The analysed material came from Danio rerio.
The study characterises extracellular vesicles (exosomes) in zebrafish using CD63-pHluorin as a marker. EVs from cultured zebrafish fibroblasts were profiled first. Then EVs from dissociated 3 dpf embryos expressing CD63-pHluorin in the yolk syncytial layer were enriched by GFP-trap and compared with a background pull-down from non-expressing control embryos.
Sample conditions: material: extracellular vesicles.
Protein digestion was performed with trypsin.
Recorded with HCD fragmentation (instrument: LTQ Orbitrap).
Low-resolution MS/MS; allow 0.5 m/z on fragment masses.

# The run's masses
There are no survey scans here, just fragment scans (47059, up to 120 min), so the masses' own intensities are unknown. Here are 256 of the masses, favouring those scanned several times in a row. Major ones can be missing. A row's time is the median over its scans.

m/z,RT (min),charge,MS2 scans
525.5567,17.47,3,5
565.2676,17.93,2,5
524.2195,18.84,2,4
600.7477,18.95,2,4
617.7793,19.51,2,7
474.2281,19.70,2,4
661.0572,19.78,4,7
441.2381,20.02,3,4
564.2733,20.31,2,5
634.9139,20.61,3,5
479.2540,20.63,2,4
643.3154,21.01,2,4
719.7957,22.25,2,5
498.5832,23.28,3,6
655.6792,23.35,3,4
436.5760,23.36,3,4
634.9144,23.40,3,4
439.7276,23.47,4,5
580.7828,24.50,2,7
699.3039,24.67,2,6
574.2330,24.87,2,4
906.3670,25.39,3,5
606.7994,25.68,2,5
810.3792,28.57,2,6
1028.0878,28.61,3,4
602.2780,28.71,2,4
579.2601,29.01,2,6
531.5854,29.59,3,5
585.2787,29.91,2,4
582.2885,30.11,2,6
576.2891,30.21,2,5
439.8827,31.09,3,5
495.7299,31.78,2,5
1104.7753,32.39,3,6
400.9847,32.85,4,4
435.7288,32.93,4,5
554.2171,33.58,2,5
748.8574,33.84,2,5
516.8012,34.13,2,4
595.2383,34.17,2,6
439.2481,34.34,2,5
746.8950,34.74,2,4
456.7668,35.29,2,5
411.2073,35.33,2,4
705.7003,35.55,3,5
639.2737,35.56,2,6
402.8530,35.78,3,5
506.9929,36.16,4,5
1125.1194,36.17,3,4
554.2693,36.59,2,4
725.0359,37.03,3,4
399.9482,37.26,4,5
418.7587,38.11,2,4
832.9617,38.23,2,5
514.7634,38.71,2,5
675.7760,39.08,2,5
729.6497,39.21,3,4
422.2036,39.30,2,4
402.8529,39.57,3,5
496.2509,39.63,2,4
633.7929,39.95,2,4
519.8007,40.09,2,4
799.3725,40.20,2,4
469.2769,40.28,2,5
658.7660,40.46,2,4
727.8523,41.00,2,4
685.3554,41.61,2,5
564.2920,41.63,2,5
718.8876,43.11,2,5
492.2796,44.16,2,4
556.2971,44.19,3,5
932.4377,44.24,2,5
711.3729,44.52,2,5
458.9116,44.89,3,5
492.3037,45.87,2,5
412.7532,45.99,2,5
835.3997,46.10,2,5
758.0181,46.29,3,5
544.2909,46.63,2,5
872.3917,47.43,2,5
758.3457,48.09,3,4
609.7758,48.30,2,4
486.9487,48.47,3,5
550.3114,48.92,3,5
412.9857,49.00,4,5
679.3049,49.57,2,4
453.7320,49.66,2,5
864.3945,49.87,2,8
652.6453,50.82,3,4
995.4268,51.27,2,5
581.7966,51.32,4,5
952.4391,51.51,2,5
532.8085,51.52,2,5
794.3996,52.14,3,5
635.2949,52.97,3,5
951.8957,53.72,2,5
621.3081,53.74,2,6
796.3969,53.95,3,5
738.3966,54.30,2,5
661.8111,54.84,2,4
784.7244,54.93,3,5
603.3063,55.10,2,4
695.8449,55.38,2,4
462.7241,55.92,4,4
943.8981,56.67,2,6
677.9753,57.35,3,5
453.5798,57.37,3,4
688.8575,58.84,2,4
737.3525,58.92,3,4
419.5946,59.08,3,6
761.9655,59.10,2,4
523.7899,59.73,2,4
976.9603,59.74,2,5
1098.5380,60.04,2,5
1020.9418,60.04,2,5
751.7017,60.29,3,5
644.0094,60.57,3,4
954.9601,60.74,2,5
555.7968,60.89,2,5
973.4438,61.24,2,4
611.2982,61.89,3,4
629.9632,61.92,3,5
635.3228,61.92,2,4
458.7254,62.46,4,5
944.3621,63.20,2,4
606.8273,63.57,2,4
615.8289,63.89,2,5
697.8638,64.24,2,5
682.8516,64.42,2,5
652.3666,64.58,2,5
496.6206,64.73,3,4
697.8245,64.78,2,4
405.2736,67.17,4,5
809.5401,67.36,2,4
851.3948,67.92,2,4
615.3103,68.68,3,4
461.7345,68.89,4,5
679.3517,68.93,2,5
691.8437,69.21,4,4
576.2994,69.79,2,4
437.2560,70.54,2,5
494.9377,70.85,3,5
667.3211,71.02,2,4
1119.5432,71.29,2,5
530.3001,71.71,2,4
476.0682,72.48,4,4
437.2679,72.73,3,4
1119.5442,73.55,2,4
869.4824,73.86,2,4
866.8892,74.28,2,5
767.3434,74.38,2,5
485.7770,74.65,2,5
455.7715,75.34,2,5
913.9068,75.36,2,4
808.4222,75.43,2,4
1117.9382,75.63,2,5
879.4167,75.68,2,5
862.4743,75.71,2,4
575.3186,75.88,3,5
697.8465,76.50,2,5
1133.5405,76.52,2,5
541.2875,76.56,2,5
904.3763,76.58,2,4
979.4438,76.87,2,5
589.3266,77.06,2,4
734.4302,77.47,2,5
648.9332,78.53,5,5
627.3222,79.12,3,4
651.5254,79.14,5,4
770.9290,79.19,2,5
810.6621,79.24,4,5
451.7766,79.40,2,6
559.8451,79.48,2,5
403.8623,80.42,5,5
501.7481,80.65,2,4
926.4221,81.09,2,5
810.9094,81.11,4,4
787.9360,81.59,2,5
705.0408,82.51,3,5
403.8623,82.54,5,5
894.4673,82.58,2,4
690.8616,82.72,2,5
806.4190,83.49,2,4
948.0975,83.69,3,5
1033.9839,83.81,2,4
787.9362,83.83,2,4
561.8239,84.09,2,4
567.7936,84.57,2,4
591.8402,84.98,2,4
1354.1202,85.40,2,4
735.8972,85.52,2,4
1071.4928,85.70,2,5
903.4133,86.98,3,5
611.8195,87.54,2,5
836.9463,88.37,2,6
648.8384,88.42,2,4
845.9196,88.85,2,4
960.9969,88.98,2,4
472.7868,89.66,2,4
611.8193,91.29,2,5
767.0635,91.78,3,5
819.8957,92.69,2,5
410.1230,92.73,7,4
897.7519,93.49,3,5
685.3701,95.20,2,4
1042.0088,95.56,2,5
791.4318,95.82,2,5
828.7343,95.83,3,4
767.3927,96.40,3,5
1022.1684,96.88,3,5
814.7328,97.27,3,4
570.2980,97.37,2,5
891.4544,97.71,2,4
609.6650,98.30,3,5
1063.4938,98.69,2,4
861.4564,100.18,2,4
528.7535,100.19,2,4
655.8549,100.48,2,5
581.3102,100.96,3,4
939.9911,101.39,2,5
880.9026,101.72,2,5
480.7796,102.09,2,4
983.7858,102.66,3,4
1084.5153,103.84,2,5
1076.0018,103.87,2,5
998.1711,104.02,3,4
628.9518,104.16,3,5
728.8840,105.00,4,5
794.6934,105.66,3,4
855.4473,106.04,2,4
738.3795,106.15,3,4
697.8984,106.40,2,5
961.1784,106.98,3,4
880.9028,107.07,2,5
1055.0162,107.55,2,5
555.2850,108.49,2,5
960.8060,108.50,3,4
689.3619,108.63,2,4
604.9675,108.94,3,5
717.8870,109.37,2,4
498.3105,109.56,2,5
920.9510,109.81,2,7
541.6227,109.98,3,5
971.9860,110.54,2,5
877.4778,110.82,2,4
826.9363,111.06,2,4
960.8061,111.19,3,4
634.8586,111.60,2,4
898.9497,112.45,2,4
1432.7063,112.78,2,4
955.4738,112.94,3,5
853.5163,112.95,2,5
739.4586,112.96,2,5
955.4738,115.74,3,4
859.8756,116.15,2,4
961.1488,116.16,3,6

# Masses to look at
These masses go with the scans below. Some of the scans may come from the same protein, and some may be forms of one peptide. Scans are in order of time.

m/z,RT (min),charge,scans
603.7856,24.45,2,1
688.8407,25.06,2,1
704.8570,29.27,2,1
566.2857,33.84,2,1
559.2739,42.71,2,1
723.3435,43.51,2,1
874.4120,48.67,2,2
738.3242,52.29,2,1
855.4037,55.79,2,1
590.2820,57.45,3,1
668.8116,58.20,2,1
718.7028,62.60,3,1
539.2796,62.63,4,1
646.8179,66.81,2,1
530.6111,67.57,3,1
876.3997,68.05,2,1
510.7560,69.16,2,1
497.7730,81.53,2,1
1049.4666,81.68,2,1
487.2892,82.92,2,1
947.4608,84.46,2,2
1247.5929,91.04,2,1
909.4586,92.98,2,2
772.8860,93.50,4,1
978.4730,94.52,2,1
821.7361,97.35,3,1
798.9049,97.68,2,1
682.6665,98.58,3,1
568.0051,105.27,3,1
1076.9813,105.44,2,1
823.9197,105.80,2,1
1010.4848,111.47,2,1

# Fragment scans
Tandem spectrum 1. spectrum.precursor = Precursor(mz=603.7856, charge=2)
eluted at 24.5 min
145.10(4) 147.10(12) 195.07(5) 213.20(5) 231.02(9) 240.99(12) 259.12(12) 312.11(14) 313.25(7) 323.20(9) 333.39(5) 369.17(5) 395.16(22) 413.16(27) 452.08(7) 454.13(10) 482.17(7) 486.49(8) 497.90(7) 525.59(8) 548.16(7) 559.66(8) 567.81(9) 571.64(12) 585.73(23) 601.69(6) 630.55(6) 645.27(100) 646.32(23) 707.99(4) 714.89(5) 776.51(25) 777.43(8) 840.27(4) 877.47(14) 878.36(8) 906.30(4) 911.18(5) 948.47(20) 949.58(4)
Best hit: EEATMPSQSVK
Match confidence: secure
Source protein: EH domain-containing protein 1a isoform X1 (ehd1a, A0AC58H618)
Fragment annotation:
* 147.10 = y1
* 231.02 = a2
* 240.99 = b2-H2O
* 259.12 = b2
* 312.11 = b3-H2O
* 323.20 = y6^2
* 333.39 = y3
* 413.16 = b4-H2O
* 548.16 = y5
* 645.27 = y6
* 646.32 = y6 isotope
* 776.51 = y7
* 777.43 = y7 isotope
* 877.47 = y8
* 878.36 = y8 isotope
* 948.47 = y9
* 949.58 = y9 isotope

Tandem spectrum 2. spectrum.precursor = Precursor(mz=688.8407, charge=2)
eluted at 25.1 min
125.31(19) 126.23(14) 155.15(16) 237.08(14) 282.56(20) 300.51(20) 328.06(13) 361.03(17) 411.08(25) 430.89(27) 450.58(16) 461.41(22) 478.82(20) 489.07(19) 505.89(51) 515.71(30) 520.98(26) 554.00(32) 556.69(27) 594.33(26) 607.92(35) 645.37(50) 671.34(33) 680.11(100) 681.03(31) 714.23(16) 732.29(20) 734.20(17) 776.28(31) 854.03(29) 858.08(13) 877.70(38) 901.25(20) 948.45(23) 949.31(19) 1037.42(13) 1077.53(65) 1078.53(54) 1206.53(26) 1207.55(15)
Compared with scan 1, the neutral mass is about 170.11 Da heavier. Recurring here: scan 1's y6, y7 and y9.
Best hit: [Acetyl]-KEEATMPSQSVK
Match confidence: favoured
Alternatives: K[Acetyl]EEATMPSQSVK, outside chance
Source protein: EH domain-containing protein 1a isoform X1 (ehd1a, A0AC58H618)
Fragment annotation under the best match:
* 411.08 = b3-H2O
* 461.41 = y4
* 645.37 = y6
* 680.11 = precursor-H2O^2
* 714.23 = b6-H2O
* 732.29 = b6
* 776.28 = y7
* 948.45 = y9
* 1077.53 = y10
* 1078.53 = y10 isotope
* 1206.53 = y11
* 1207.55 = y11 isotope

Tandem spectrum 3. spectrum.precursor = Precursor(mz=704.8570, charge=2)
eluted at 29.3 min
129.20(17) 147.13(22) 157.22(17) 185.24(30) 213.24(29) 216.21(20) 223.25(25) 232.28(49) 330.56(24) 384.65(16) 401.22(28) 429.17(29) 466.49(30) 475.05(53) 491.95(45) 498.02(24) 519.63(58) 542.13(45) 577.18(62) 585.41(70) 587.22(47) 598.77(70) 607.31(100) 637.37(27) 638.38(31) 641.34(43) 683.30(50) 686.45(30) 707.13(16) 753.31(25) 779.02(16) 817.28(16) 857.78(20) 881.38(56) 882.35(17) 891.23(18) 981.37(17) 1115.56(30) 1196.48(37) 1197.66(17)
Best hit: LVSEVQYDKDGR
Match confidence: secure
Source protein: Epithelial cell adhesion molecule precursor (epcam, Q568H0)
Fragment annotation:
* 185.24 = a2
* 213.24 = b2
* 232.28 = y2
* 401.22 = a4
* 429.17 = b4
* 475.05 = y4
* 598.77 = y10^2
* 638.38 = b6-H2O
* 753.31 = y6
* 881.38 = y7
* 882.35 = y7 isotope
* 1196.48 = y10
* 1197.66 = y10 isotope

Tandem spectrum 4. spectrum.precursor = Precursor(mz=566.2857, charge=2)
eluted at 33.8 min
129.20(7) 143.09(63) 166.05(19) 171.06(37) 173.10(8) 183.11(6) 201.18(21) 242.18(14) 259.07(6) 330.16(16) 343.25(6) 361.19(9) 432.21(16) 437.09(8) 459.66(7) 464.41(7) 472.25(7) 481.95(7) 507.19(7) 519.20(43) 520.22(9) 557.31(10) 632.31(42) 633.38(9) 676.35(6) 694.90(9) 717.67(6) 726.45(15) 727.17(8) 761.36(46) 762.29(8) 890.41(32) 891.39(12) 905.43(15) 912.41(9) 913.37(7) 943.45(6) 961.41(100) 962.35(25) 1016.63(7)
Best hit: AVAEELSAE[Carbamidomethyl]R
Match confidence: favoured
Source protein: Betaine--homocysteine S-methyltransferase 1 (bhmt, Q32LQ4), if the peptide is right
Fragment annotation:
* 143.09 = a2
* 171.06 = b2
* 242.18 = b3
* 361.19 = y2
* 432.21 = y3
* 519.20 = y4
* 520.22 = y4 isotope
* 557.31 = precursor-H2O^2
* 632.31 = y5
* 633.38 = y5 isotope
* 761.36 = y6
* 762.29 = y6 isotope
* 890.41 = y7
* 891.39 = y7 isotope
* 943.45 = y8-H2O
* 961.41 = y8
* 962.35 = y8 isotope

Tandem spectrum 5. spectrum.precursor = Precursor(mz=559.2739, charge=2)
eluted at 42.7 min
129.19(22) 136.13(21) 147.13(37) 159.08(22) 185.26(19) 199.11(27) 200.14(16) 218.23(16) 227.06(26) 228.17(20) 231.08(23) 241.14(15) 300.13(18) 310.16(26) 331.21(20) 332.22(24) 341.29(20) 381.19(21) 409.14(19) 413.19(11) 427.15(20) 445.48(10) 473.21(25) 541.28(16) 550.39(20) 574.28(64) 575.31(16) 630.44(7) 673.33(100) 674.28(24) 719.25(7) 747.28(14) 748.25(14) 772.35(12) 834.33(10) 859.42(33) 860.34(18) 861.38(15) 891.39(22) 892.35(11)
Best hit: EESVVTYYK
Match confidence: secure
Source protein: Exosome RNA helicase MTR4 (mtrex, Q6P7X6)
Fragment annotation:
* 136.13 = Y immonium
* 147.13 = y1
* 231.08 = a2
* 241.14 = b2-H2O
* 310.16 = y2
* 427.15 = b4-H2O
* 473.21 = y3
* 550.39 = precursor-H2O^2
* 574.28 = y4
* 575.31 = y4 isotope
* 673.33 = y5
* 674.28 = y5 isotope
* 772.35 = y6
* 859.42 = y7
* 860.34 = y7 isotope

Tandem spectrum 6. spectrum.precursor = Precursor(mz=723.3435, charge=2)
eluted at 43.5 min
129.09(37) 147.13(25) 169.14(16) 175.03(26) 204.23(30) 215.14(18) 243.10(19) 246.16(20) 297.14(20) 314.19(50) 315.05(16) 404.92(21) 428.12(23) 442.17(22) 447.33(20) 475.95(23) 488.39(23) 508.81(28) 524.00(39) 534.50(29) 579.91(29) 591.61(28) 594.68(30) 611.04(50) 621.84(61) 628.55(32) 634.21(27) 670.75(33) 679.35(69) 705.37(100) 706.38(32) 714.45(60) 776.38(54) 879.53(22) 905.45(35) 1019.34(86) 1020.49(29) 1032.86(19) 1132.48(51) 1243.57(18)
Best hit: GQQINEAAC[Carbamidomethyl]DLAR
Match confidence: secure
Source protein: Betaine--homocysteine S-methyltransferase 1 (bhmt, Q32LQ4)
Fragment annotation:
* 169.14 = b2-NH3
* 175.03 = y1
* 246.16 = y2
* 297.14 = b3-NH3
* 314.19 = b3
* 634.21 = y5
* 705.37 = y6
* 706.38 = y6 isotope
* 714.45 = precursor-H2O^2
* 776.38 = y7
* 905.45 = y8
* 1019.34 = y9
* 1020.49 = y9 isotope
* 1132.48 = y10
* 1243.57 = y11-NH3 or a12

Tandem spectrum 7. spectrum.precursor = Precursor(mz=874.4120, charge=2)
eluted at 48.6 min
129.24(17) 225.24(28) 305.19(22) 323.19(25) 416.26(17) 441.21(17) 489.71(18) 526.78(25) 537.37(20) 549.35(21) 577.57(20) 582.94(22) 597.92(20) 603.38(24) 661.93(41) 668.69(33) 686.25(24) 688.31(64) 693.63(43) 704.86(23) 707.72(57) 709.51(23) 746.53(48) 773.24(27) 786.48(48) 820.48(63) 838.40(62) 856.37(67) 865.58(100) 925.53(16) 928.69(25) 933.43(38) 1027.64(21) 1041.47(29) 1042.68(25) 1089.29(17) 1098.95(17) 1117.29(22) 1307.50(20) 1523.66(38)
Best hit: HSSEC[Carbamidomethyl]TLILTEGDSAK
Match confidence: probable
Source protein: DNA topoisomerase 2 (top2b, Q1LUT2)
Fragment annotation:
* 129.24 = y1-H2O
* 225.24 = b2
* 305.19 = y3
* 441.21 = b4
* 707.72 = y7
* 820.48 = y8
* 865.58 = precursor-H2O^2
* 928.69 = b8
* 933.43 = y9
* 1041.47 = b9
* 1307.50 = y12
* 1523.66 = y14

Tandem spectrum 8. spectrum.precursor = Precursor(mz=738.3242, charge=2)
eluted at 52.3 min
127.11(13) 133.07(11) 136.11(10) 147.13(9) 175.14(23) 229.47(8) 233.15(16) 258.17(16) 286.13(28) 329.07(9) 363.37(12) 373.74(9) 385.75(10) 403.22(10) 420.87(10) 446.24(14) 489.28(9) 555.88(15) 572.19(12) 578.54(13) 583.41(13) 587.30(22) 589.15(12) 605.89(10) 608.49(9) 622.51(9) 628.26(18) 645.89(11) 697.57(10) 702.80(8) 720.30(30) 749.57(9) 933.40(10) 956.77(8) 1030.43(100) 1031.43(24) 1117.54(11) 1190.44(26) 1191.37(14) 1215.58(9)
Best hit: VWC[Carbamidomethyl]PTNEGEPMR
Match confidence: secure
Source protein: E3 ubiquitin-protein ligase UBR4 isoform X1 (ubr4, A0AC58IL79)
Fragment annotation:
* 175.14 = y1
* 258.17 = a2
* 286.13 = b2
* 403.22 = y3
* 446.24 = b3
* 572.19 = y5-NH3
* 589.15 = y5
* 933.40 = y8
* 1030.43 = y9
* 1031.43 = y9 isotope
* 1190.44 = y10
* 1191.37 = y10 isotope

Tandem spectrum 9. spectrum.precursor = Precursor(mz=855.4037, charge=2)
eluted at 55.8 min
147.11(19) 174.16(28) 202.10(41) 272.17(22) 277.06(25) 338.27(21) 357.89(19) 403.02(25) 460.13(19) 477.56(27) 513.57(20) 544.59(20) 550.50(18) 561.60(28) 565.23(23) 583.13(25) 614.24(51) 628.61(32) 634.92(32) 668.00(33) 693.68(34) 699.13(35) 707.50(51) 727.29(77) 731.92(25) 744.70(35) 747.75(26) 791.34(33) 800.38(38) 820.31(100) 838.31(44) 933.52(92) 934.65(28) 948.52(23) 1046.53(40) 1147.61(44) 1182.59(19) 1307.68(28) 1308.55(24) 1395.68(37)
Best hit: NSNSC[Carbamidomethyl]TLILTEGDSAK
Match confidence: secure
Source protein: a variant or close relative of DNA topoisomerase 2 (top2b, Q1LUT2)
Fragment annotation:
* 147.11 = y1
* 174.16 = a2
* 202.10 = b2
* 707.50 = y7
* 820.31 = y8
* 933.52 = y9
* 934.65 = y9 isotope
* 1046.53 = y10
* 1147.61 = y11
* 1307.68 = y12
* 1308.55 = y12 isotope

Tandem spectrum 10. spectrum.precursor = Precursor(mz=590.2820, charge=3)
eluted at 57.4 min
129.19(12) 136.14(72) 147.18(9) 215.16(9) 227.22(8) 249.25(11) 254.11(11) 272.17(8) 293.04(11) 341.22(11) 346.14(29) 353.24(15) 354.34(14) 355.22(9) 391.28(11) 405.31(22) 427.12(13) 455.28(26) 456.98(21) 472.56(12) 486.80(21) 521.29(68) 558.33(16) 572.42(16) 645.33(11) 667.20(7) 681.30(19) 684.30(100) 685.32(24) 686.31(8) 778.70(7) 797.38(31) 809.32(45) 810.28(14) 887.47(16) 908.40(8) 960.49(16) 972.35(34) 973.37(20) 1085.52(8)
Best hit: M[Oxidation]HGLPEQYLYGTSTR
Match confidence: probable
Source protein: DNA topoisomerase 2 (top2b, Q1LUT2)
Fragment annotation:
* 136.14 = Y immonium
* 341.22 = b6^2
* 346.14 = y3-NH3
* 405.31 = b7^2
* 455.28 = b4
* 486.80 = b8^2
* 521.29 = y5
* 667.20 = y6-NH3
* 681.30 = b6
* 684.30 = y6
* 685.32 = y6 isotope
* 797.38 = y7
* 809.32 = b7
* 810.28 = b7 isotope
* 960.49 = y8
* 972.35 = b8
* 973.37 = b8 isotope
* 1085.52 = b9

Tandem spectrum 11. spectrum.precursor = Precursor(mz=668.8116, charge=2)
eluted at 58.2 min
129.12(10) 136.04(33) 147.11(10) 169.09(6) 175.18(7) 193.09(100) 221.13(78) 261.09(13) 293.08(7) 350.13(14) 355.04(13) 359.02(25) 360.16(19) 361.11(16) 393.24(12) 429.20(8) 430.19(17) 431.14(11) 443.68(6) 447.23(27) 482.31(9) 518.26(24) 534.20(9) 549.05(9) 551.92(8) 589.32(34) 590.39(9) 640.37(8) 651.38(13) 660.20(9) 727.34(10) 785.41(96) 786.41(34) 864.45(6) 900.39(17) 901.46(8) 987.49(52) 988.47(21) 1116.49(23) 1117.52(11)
Best hit: GYESDPVAAWNK
Match confidence: secure
Source protein: DNA topoisomerase 2 (top2b, Q1LUT2)
Fragment annotation:
* 129.12 = y1-H2O
* 136.04 = Y immonium
* 147.11 = y1
* 193.09 = a2
* 221.13 = b2
* 261.09 = y2
* 350.13 = b3
* 393.24 = y7^2
* 429.20 = y3-H2O
* 430.19 = y3-NH3
* 447.23 = y3
* 518.26 = y4
* 534.20 = b5-H2O
* 589.32 = y5
* 590.39 = y5 isotope
* 640.37 = y11^2
* 785.41 = y7
* 786.41 = y7 isotope
* 900.39 = y8
* 901.46 = y8 isotope
* 987.49 = y9
* 988.47 = y9 isotope
* 1116.49 = y10
* 1117.52 = y10 isotope

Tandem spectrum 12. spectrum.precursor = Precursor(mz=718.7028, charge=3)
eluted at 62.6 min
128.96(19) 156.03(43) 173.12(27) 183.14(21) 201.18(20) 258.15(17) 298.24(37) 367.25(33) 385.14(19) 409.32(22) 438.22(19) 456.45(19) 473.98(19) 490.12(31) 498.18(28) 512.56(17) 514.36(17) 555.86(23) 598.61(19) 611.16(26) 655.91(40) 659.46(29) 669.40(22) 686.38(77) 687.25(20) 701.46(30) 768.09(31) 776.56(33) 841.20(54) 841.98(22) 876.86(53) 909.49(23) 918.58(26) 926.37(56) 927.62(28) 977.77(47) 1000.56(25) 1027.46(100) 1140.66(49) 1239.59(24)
Best hit: EATTAEQLRPLFQQADAKH
Match confidence: probable
Source protein: Betaine--homocysteine S-methyltransferase 1 (bhmt, Q32LQ4)
Fragment annotation:
* 156.03 = y1
* 173.12 = a2
* 183.14 = b2-H2O
* 201.18 = b2
* 385.14 = b4-H2O
* 473.98 = b5
* 655.91 = y11^2
* 669.40 = y6
* 776.56 = y13^2
* 841.20 = y14^2
* 876.86 = y15^2
* 977.77 = y17^2
* 1000.56 = b9

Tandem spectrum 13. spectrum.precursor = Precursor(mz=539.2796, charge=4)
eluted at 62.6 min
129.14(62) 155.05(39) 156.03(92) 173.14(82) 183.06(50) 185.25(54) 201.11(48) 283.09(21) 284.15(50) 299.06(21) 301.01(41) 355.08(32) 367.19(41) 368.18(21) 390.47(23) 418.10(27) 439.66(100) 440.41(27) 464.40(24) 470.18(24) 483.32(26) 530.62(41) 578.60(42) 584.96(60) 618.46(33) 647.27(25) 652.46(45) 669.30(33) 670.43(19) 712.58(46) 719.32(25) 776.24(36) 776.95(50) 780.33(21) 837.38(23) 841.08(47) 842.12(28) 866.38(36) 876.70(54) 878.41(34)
The same neutral mass as scan 12, in a different charge state and at about the same time. The peaks in common include that scan's b2, y1, y6, y13^2, y14^2 and y15^2.
Best hit: EATTAEQLRPLFQQADAKH
Match confidence: secure
Source protein: Betaine--homocysteine S-methyltransferase 1 (bhmt, Q32LQ4)
Fragment annotation:
* 156.03 = y1
* 173.14 = a2
* 183.06 = b2-H2O
* 201.11 = b2
* 284.15 = y2
* 355.08 = y3
* 470.18 = y4
* 584.96 = y15^3
* 618.46 = y16^3
* 647.27 = y11-NH3^2 or y11-H2O^2
* 669.30 = y6
* 712.58 = y12^2
* 776.24 = y13^2
* 780.33 = y7-NH3
* 841.08 = y14^2
* 876.70 = y15^2

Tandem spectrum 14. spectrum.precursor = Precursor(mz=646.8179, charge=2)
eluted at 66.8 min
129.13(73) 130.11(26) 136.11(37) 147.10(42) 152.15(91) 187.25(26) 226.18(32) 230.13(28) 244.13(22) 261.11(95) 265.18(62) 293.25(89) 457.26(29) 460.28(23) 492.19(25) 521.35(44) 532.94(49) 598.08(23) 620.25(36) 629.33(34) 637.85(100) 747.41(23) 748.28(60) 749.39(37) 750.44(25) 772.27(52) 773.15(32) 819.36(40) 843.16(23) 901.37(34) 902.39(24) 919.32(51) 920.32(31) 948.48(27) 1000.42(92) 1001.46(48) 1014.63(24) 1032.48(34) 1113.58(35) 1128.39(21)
Best hit: [Acetyl]-HLSYNDFINK
Match confidence: uncertain
Source protein: DNA topoisomerase 2 (top2b, Q1LUT2), if the peptide is right
Fragment annotation:
* 129.13 = y1-H2O
* 136.11 = Y immonium
* 147.10 = y1
* 152.15 = a1
* 244.13 = y2-NH3
* 261.11 = y2
* 265.18 = a2
* 293.25 = b2
* 457.26 = y7^2
* 460.28 = b7^2
* 492.19 = y8-H2O^2 or y8-NH3^2
* 521.35 = y4
* 637.85 = precursor-H2O^2
* 772.27 = b6
* 773.15 = b6 isotope
* 901.37 = b7-H2O
* 919.32 = b7
* 920.32 = b7 isotope
* 1000.42 = y8
* 1001.46 = y8 isotope
* 1032.48 = b8
* 1113.58 = y9
* 1128.39 = b9-H2O

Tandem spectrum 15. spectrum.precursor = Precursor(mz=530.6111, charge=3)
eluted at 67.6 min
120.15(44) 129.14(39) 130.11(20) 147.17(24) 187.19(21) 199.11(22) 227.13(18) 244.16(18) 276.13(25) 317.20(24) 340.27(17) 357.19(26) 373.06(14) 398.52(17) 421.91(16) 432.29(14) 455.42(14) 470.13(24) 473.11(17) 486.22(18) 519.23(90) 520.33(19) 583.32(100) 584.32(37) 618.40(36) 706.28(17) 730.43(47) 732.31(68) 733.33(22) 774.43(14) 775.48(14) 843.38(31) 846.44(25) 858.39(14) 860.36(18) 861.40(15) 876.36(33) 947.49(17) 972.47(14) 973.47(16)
Best hit: KDPELFQNVSDGLK
Match confidence: secure
Source protein: EH domain-containing protein 1a isoform X1 (ehd1a, A0AC58H618)
Fragment annotation:
* 120.15 = F immonium
* 129.14 = y1-H2O
* 147.17 = y1
* 227.13 = b2-NH3
* 244.16 = b2
* 317.20 = y3
* 432.29 = y4
* 470.13 = b4
* 519.23 = y5
* 520.33 = y5 isotope
* 583.32 = b5
* 584.32 = b5 isotope
* 618.40 = y6
* 730.43 = b6
* 732.31 = y7
* 733.33 = y7 isotope
* 858.39 = b7
* 860.36 = y8
* 972.47 = b8

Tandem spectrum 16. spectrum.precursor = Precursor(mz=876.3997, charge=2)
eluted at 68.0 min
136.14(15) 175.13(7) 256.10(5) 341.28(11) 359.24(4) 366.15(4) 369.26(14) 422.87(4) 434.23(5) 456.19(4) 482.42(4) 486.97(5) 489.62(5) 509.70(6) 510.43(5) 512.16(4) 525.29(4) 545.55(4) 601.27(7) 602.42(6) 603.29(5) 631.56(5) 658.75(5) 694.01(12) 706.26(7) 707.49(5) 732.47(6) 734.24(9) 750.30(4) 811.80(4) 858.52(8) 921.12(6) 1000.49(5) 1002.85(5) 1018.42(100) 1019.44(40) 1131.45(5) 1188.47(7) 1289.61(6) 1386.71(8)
Best hit: SDYPTGIPEC[Carbamidomethyl]GTDALR
Match confidence: secure
Source protein: Valine--tRNA ligase (vars1, F1Q740)
Fragment annotation:
* 136.14 = Y immonium
* 341.28 = y3-H2O
* 359.24 = y3
* 366.15 = b3
* 456.19 = y4-H2O
* 509.70 = y9^2
* 694.01 = y13^2
* 706.26 = a7
* 734.24 = b7
* 1000.49 = y9-H2O
* 1018.42 = y9
* 1019.44 = y9 isotope
* 1131.45 = y10
* 1188.47 = y11
* 1289.61 = y12
* 1386.71 = y13

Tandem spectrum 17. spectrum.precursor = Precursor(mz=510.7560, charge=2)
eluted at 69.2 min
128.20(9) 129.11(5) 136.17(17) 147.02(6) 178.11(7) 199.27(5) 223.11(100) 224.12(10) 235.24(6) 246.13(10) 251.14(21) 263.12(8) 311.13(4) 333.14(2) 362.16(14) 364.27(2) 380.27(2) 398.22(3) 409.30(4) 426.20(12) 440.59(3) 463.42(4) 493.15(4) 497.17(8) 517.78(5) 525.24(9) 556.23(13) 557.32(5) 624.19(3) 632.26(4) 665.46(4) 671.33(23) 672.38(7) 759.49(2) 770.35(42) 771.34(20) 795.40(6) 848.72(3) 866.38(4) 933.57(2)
Best hit: SYVDFYVK
Match confidence: secure
Source protein: DNA topoisomerase 2 (top2b, Q1LUT2)
Fragment annotation:
* 136.17 = Y immonium
* 147.02 = y1
* 223.11 = a2
* 246.13 = y2
* 251.14 = b2
* 333.14 = b3-NH3
* 409.30 = y3
* 556.23 = y4
* 557.32 = y4 isotope
* 671.33 = y5
* 672.38 = y5 isotope
* 770.35 = y6
* 771.34 = y6 isotope
* 933.57 = y7

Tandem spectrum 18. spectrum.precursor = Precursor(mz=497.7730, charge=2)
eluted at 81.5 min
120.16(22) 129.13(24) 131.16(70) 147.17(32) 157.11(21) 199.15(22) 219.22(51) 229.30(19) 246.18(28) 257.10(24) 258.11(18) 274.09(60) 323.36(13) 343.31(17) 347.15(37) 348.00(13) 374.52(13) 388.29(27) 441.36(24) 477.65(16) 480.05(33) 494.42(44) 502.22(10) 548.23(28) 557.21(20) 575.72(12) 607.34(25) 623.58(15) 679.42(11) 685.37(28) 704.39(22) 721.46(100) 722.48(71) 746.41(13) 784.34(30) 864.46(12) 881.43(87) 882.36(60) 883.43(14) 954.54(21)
Best hit: LC[Carbamidomethyl]NIFSLK
Match confidence: secure
Source protein: DNA topoisomerase 2 (top2b, Q1LUT2)
Fragment annotation:
* 120.16 = F immonium
* 129.13 = y1-H2O
* 147.17 = y1
* 246.18 = a2
* 274.09 = b2
* 347.15 = y3
* 388.29 = b3
* 441.36 = y7^2
* 494.42 = y4
* 607.34 = y5
* 704.39 = y6-NH3
* 721.46 = y6
* 864.46 = y7-NH3
* 881.43 = y7
* 882.36 = y7 isotope

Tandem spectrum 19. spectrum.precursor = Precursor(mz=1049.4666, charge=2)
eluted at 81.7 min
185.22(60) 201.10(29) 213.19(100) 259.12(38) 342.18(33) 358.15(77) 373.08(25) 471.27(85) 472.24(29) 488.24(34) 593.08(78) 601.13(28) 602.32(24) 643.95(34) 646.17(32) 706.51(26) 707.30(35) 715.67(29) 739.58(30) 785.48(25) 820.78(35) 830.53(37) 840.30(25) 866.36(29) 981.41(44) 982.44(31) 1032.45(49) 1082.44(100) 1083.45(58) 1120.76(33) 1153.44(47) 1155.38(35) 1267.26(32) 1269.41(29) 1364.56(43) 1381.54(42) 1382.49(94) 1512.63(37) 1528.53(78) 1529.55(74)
Best hit: LVEEVFNNATDC[Carbamidomethyl]LSDEDK
Match confidence: secure
Source protein: Exosome RNA helicase MTR4 (mtrex, Q6P7X6)
Fragment annotation:
* 185.22 = a2
* 213.19 = b2
* 342.18 = b3
* 373.08 = y3-H2O
* 471.27 = b4
* 472.24 = b4 isotope
* 593.08 = y5
* 866.36 = y7
* 981.41 = y8
* 982.44 = y8 isotope
* 1082.44 = y9
* 1083.45 = y9 isotope
* 1153.44 = y10
* 1381.54 = y12
* 1528.53 = y13
* 1529.55 = y13 isotope

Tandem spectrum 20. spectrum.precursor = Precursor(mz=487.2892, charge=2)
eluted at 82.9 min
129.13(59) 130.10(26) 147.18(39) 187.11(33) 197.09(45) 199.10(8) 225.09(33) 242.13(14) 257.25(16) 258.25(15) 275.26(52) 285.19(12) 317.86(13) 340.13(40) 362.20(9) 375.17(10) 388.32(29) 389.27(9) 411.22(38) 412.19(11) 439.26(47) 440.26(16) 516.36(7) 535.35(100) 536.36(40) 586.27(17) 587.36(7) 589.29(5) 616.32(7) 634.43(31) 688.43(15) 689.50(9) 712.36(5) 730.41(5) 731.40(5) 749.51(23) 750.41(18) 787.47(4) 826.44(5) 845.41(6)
Best hit: [Gln->pyro-Glu]-QLDVFIKK
Match confidence: secure
Source protein: Betaine--homocysteine S-methyltransferase 1 (bhmt, Q32LQ4)
Fragment annotation:
* 129.13 = y1-H2O
* 147.18 = y1
* 197.09 = a2
* 225.09 = b2
* 257.25 = y2-H2O
* 275.26 = y2
* 317.86 = y5^2
* 340.13 = b3
* 375.17 = y6^2
* 388.32 = y3
* 389.27 = y3 isotope
* 439.26 = b4
* 440.26 = b4 isotope
* 535.35 = y4
* 536.36 = y4 isotope
* 586.27 = b5
* 587.36 = b5 isotope
* 634.43 = y5
* 731.40 = y6-H2O
* 749.51 = y6
* 845.41 = y7-NH3

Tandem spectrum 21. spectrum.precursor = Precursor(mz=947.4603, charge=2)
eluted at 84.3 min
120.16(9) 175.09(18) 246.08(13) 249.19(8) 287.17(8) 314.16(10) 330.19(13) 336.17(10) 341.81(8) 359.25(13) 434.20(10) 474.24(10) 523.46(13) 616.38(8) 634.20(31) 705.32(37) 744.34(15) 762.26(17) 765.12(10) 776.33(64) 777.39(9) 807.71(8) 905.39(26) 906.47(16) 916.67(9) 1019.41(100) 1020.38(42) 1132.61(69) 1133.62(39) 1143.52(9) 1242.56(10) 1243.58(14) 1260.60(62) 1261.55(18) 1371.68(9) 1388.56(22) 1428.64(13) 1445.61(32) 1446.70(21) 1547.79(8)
Relative to scan 6, the neutral mass is about 448.23 Da heavier. The peaks in common include that scan's y1, y2, y6, y7, y8, y9 and y10. Shifted by that mass: scan 6's b3 to 762.26 (b7 here).
Best hit: LSFTGQQINEAAC[Carbamidomethyl]DLAR
Match confidence: secure
Source protein: Betaine--homocysteine S-methyltransferase 1 (bhmt, Q32LQ4)
Fragment annotation:
* 120.16 = F immonium
* 175.09 = y1
* 246.08 = y2
* 330.19 = b3-H2O
* 359.25 = y3
* 474.24 = y4
* 616.38 = b6-H2O or y5-H2O
* 634.20 = y5 or b6
* 705.32 = y6
* 744.34 = b7-H2O
* 762.26 = b7
* 776.33 = y7
* 777.39 = y7 isotope
* 905.39 = y8
* 906.47 = y8 isotope
* 1019.41 = y9
* 1020.38 = y9 isotope
* 1132.61 = y10
* 1133.62 = y10 isotope
* 1242.56 = b12-H2O or y11-H2O
* 1243.58 = b12-NH3 or y11-NH3
* 1260.60 = y11
* 1261.55 = y11 isotope
* 1371.68 = y12-NH3
* 1388.56 = y12
* 1428.64 = y13-NH3
* 1445.61 = y13
* 1446.70 = y13 isotope

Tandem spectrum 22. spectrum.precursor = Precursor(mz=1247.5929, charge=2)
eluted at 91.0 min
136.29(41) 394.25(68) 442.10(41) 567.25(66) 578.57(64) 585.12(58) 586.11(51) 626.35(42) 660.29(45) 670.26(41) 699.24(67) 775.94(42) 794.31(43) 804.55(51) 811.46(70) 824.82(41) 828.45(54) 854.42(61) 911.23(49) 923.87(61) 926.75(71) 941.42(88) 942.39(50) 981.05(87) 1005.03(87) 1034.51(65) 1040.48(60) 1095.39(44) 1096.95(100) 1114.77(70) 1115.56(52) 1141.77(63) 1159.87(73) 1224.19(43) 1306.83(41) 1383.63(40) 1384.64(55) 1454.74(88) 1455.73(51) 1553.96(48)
Best hit: unidentified

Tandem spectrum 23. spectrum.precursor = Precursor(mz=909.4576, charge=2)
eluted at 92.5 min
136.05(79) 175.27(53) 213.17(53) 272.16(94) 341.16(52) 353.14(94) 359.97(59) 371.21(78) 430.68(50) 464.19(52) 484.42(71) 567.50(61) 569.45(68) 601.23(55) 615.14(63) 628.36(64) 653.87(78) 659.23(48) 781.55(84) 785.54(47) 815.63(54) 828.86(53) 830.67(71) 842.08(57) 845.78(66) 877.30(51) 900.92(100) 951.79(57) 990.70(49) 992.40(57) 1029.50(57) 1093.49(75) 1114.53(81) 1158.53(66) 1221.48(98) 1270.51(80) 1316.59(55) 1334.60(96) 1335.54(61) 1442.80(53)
Best hit: VISALLQTM[Oxidation]EDQSNPR
Match confidence: secure
Source protein: Importin-5 (kpnb3, B8JHR9)
Fragment annotation:
* 175.27 = y1
* 213.17 = b2
* 272.16 = y2 or a3
* 353.14 = b4-H2O
* 371.21 = b4
* 484.42 = b5
* 601.23 = y5
* 992.40 = y8
* 1093.49 = y9
* 1221.48 = y10
* 1334.60 = y11
* 1335.54 = y11 isotope

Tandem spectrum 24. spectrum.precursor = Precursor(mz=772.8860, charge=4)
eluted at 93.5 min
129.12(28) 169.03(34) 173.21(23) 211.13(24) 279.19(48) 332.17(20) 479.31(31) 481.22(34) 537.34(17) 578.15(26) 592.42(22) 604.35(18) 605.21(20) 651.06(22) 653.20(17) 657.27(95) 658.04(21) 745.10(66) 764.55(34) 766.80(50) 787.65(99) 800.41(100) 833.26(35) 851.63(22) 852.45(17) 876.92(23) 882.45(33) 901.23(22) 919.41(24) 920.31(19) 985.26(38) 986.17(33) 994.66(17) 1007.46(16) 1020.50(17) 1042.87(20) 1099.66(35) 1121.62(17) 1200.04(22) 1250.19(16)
Best hit: IPAYFVTVNDPAVKPGEDVDGHYWVSGR
Match confidence: secure
Source protein: Valine--tRNA ligase (vars1, F1Q740)
Fragment annotation:
* 211.13 = b2
* 481.22 = y8^2
* 592.42 = b5
* 604.35 = y5
* 657.27 = y18^3
* 766.80 = y21^3
* 787.65 = y14^2
* 800.41 = y22^3
* 833.26 = y23^3
* 851.63 = y15^2
* 882.45 = y24^3
* 901.23 = y16^2
* 985.26 = y18^2
* 1007.46 = b19^2
* 1042.87 = y19^2
* 1099.66 = y20^2
* 1200.04 = y22^2

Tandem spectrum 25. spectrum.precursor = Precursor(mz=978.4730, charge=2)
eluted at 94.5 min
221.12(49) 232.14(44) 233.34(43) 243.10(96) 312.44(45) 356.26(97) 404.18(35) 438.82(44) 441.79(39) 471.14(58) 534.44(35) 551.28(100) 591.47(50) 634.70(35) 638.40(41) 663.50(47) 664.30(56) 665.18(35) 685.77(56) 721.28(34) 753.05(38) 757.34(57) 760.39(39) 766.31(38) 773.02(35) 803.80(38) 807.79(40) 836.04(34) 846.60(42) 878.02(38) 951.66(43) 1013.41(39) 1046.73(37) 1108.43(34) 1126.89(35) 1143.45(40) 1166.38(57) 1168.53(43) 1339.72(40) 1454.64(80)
Best hit: GNAIFNGNQGGVYIFGDGR
Match confidence: probable
Source protein: F-box only protein 11 (fbxo11b, U3JA39)
Fragment annotation:
* 232.14 = y2
* 243.10 = b3
* 356.26 = b4
* 404.18 = y4
* 551.28 = y5
* 664.30 = y6
* 760.39 = a8
* 1168.53 = y11
* 1339.72 = y13

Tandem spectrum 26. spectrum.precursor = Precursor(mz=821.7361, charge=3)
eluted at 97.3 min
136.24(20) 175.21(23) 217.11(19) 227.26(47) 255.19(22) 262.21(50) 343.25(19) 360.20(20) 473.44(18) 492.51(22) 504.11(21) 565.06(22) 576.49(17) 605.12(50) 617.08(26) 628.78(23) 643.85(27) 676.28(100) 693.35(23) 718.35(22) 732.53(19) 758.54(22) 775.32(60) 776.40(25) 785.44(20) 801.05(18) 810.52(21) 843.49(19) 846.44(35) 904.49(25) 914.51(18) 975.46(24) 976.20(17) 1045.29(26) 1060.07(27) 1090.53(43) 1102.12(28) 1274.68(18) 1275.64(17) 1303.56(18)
Best hit: FNIDNITDKVNVDEAVANMGQR
Match confidence: secure
Source protein: Si:ch211-286o17.1 (si:ch211-286o17.1, A0A0R4IT40)
Fragment annotation:
* 175.21 = y1
* 262.21 = b2
* 343.25 = y3-NH3
* 360.20 = y3
* 605.12 = y5
* 628.78 = b11-H2O^2
* 676.28 = y6
* 775.32 = y7
* 776.40 = y7 isotope
* 846.44 = y8
* 975.46 = y9
* 1045.29 = y19^2
* 1090.53 = y10
* 1274.68 = b11
* 1275.64 = b11 isotope
* 1303.56 = y12

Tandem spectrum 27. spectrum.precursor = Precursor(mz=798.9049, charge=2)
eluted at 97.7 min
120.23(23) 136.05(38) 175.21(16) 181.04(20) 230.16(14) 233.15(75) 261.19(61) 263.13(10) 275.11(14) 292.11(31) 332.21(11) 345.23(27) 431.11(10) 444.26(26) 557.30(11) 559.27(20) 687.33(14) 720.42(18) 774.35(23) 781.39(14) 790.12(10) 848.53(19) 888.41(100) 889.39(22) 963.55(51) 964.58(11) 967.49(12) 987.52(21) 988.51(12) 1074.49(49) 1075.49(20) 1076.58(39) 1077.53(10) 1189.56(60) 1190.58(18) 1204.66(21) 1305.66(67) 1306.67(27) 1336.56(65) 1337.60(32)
Best hit: FLFDSVNSQDVGLR
Match confidence: secure
Source protein: Importin-5 (kpnb3, B8JHR9)
Fragment annotation:
* 175.21 = y1
* 233.15 = a2
* 261.19 = b2
* 345.23 = y3
* 444.26 = y4
* 559.27 = y5
* 687.33 = y6
* 774.35 = y7
* 790.12 = precursor-H2O^2
* 888.41 = y8
* 889.39 = y8 isotope
* 987.52 = y9
* 988.51 = y9 isotope
* 1074.49 = y10
* 1075.49 = y10 isotope
* 1189.56 = y11
* 1190.58 = y11 isotope
* 1336.56 = y12
* 1337.60 = y12 isotope

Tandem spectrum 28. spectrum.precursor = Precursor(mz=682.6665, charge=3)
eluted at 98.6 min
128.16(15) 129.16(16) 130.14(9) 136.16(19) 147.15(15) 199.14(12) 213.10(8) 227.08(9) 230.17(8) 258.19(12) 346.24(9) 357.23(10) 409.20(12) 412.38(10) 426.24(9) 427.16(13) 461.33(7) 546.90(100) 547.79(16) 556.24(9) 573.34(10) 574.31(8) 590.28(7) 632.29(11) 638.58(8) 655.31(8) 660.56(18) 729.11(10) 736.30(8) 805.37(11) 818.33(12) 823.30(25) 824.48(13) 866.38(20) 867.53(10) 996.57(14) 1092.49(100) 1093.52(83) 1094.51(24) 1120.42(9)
Best hit: QEVSFYSIPEFEEWKK
Match confidence: probable
Source protein: DNA topoisomerase 2 (top2b, Q1LUT2)
Fragment annotation:
* 136.16 = Y immonium
* 147.15 = y1
* 230.17 = a2
* 258.19 = b2 or y2-NH3
* 357.23 = b3
* 426.24 = b4-H2O
* 427.16 = b4-NH3
* 461.33 = y3
* 546.90 = y8^2
* 573.34 = y4-NH3 or b5-H2O
* 590.28 = y4
* 655.31 = b11-H2O^2
* 729.11 = b12^2
* 736.30 = b6-H2O
* 823.30 = b7-H2O
* 824.48 = b7-H2O isotope
* 866.38 = y6
* 867.53 = y6 isotope
* 1092.49 = y8
* 1093.52 = y8 isotope

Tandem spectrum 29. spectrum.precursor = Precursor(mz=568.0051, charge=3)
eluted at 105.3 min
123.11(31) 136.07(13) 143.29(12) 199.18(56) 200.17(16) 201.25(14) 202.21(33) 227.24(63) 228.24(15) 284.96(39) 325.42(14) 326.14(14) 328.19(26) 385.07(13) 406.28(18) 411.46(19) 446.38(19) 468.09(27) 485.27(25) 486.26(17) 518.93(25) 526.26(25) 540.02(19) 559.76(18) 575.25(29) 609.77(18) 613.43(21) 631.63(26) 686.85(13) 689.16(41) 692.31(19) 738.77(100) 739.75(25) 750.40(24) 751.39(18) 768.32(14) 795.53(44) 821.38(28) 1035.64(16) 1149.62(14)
Best hit: ILVDLLTLAHLHTSR
Match confidence: secure
Source protein: DnaJ homolog subfamily C member 13 isoform X3 (LOC101887092, A0AC58IT53)
Fragment annotation:
* 199.18 = a2
* 227.24 = b2
* 326.14 = b3
* 385.07 = b7^2
* 411.46 = y7^2
* 468.09 = y8^2 or b9-H2O^2
* 575.25 = y10^2
* 613.43 = y5
* 631.63 = y11^2
* 689.16 = y12^2
* 738.77 = y13^2
* 750.40 = y6
* 768.32 = b7
* 821.38 = y7
* 1035.64 = y9

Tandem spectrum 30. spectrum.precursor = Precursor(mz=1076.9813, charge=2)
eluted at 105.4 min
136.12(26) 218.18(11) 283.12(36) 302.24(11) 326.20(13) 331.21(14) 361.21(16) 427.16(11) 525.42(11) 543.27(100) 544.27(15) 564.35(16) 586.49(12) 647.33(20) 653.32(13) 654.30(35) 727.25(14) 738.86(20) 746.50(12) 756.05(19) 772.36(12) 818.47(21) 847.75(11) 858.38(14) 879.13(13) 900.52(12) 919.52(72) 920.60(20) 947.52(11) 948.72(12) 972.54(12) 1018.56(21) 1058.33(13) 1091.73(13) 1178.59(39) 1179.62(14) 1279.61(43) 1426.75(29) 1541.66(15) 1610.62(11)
Best hit: YFDGEDFTC[Carbamidomethyl]VTFQPDLAK
Match confidence: secure
Source protein: DNA topoisomerase 2 (top2b, Q1LUT2)
Fragment annotation:
* 218.18 = y2
* 283.12 = a2
* 331.21 = y3
* 543.27 = y5
* 544.27 = y5 isotope
* 653.32 = y6-H2O
* 654.30 = y6-NH3
* 727.25 = b6
* 818.47 = y7
* 919.52 = y8
* 920.60 = y8 isotope
* 947.52 = a8
* 1018.56 = y9
* 1178.59 = y10
* 1179.62 = y10 isotope
* 1279.61 = y11
* 1426.75 = y12
* 1541.66 = y13
* 1610.62 = b13

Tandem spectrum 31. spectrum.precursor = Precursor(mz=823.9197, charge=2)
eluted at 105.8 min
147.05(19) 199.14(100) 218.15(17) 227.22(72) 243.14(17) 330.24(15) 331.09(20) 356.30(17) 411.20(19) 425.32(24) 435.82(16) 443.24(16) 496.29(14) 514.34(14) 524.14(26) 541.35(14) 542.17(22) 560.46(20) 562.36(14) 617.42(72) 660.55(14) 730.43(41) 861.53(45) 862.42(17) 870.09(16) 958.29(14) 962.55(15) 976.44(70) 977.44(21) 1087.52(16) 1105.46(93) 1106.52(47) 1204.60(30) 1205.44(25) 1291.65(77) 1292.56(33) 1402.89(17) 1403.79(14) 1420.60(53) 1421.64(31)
Best hit: LLESVEDMLGNDIAK
Match confidence: secure
Source protein: EH domain-containing protein 1a isoform X1 (ehd1a, A0AC58H618)
Fragment annotation:
* 147.05 = y1
* 199.14 = a2
* 218.15 = y2
* 227.22 = b2
* 331.09 = y3
* 356.30 = b3
* 425.32 = b4-H2O
* 443.24 = b4
* 514.34 = a5
* 524.14 = b5-H2O
* 542.17 = b5 or y5-H2O
* 560.46 = y5
* 617.42 = y6
* 730.43 = y7
* 861.53 = y8
* 862.42 = y8 isotope
* 976.44 = y9
* 977.44 = y9 isotope
* 1087.52 = b10
* 1105.46 = y10
* 1106.52 = y10 isotope
* 1204.60 = y11
* 1205.44 = y11 isotope
* 1291.65 = y12
* 1292.56 = y12 isotope
* 1420.60 = y13
* 1421.64 = y13 isotope

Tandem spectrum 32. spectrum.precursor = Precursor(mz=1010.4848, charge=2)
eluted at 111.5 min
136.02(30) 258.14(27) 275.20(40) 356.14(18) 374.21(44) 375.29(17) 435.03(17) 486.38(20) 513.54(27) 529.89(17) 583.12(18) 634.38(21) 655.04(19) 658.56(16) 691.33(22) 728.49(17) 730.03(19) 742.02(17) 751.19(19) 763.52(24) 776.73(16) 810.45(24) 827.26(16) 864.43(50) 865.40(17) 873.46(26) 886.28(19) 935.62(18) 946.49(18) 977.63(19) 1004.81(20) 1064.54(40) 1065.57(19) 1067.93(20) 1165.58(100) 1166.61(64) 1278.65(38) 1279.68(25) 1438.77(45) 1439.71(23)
Best hit: YSSDEC[Carbamidomethyl]ITSLTEFIVQK
Match confidence: secure
Source protein: DnaJ homolog subfamily C member 13 isoform X3 (LOC101887092, A0AC58IT53)
Fragment annotation:
* 258.14 = y2-NH3
* 275.20 = y2
* 356.14 = y3-H2O
* 374.21 = y3
* 435.03 = b4-H2O
* 634.38 = y5
* 763.52 = y6
* 827.26 = a7
* 864.43 = y7
* 865.40 = y7 isotope
* 977.63 = y8
* 1064.54 = y9
* 1065.57 = y9 isotope
* 1165.58 = y10
* 1166.61 = y10 isotope
* 1278.65 = y11
* 1279.68 = y11 isotope
* 1438.77 = y12
* 1439.71 = y12 isotope

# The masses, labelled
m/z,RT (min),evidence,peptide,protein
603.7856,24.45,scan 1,EEATMPSQSVK,ehd1a
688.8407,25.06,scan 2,[Acetyl]-KEEATMPSQSVK (site uncertain),ehd1a
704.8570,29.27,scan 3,LVSEVQYDKDGR,epcam
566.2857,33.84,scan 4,AVAEELSAE[Carbamidomethyl]R (uncertain),"bhmt, if the peptide is right"
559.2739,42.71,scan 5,EESVVTYYK,mtrex
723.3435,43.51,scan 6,GQQINEAAC[Carbamidomethyl]DLAR,bhmt
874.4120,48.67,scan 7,HSSEC[Carbamidomethyl]TLILTEGDSAK,top2b
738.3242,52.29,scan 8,VWC[Carbamidomethyl]PTNEGEPMR,ubr4
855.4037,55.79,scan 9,NSNSC[Carbamidomethyl]TLILTEGDSAK,a variant or close relative of top2b
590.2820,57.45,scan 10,M[Oxidation]HGLPEQYLYGTSTR,top2b
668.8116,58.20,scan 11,GYESDPVAAWNK,top2b
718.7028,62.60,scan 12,EATTAEQLRPLFQQADAKH,bhmt
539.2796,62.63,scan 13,EATTAEQLRPLFQQADAKH,bhmt
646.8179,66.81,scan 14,[Acetyl]-HLSYNDFINK (only a guess),"top2b, if the peptide is right"
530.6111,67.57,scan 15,KDPELFQNVSDGLK,ehd1a
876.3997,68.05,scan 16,SDYPTGIPEC[Carbamidomethyl]GTDALR,vars1
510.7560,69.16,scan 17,SYVDFYVK,top2b
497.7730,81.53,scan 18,LC[Carbamidomethyl]NIFSLK,top2b
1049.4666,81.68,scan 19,LVEEVFNNATDC[Carbamidomethyl]LSDEDK,mtrex
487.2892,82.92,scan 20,[Gln->pyro-Glu]-QLDVFIKK,bhmt
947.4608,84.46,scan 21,LSFTGQQINEAAC[Carbamidomethyl]DLAR,bhmt
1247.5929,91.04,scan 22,no label,-
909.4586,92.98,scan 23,VISALLQTM[Oxidation]EDQSNPR,kpnb3
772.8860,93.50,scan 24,IPAYFVTVNDPAVKPGEDVDGHYWVSGR,vars1
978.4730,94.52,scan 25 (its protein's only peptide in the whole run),GNAIFNGNQGGVYIFGDGR,fbxo11b (rests on one peptide)
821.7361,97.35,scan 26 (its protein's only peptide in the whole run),FNIDNITDKVNVDEAVANMGQR,si:ch211-286o17.1 (rests on one peptide)
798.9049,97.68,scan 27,FLFDSVNSQDVGLR,kpnb3
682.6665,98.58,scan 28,QEVSFYSIPEFEEWKK,top2b
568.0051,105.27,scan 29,ILVDLLTLAHLHTSR,DnaJ homolog subfamily C member 13 isoform X3 (A0AC58IT53)
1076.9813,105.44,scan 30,YFDGEDFTC[Carbamidomethyl]VTFQPDLAK,top2b
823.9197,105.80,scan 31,LLESVEDMLGNDIAK,ehd1a
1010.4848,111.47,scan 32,YSSDEC[Carbamidomethyl]ITSLTEFIVQK,DnaJ homolog subfamily C member 13 isoform X3 (A0AC58IT53)

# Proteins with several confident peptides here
- Scans 1, 2, 15 and 31: 4 peptides of EH domain-containing protein 1a isoform X1 (ehd1a, A0AC58H618). These scans cover residues 11-24, 376-390 and 397-408 of its 533 residues.
- Scans 5 and 19: 2 peptides of Exosome RNA helicase MTR4 (mtrex, Q6P7X6). These scans cover residues 412-429 and 613-621 of its 1034 residues.
- Scans 6, 12, 13, 20 and 21: 4 peptides of Betaine--homocysteine S-methyltransferase 1 (bhmt, Q32LQ4). These scans cover residues 87-103, 139-146 and 382-400 of its 400 residues. Scan 4 may belong here too.
- Scans 7, 9, 10, 11, 17, 18, 28 and 30: 8 peptides of DNA topoisomerase 2 (top2b, Q1LUT2) or of its close relatives. Scan 14 may belong here too.
- Scans 16 and 24: 2 peptides of Valine--tRNA ligase (vars1, F1Q740). These scans cover residues 734-761 and 911-926 of its 1271 residues.
- Scans 23 and 27: 2 peptides of Importin-5 (kpnb3, B8JHR9). These scans cover residues 131-144 and 438-453 of its 1093 residues.
- Scans 29 and 32: 2 peptides of DnaJ homolog subfamily C member 13 isoform X3 (LOC101887092, A0AC58IT53). These scans cover residues 239-255 and 957-971 of its 2295 residues.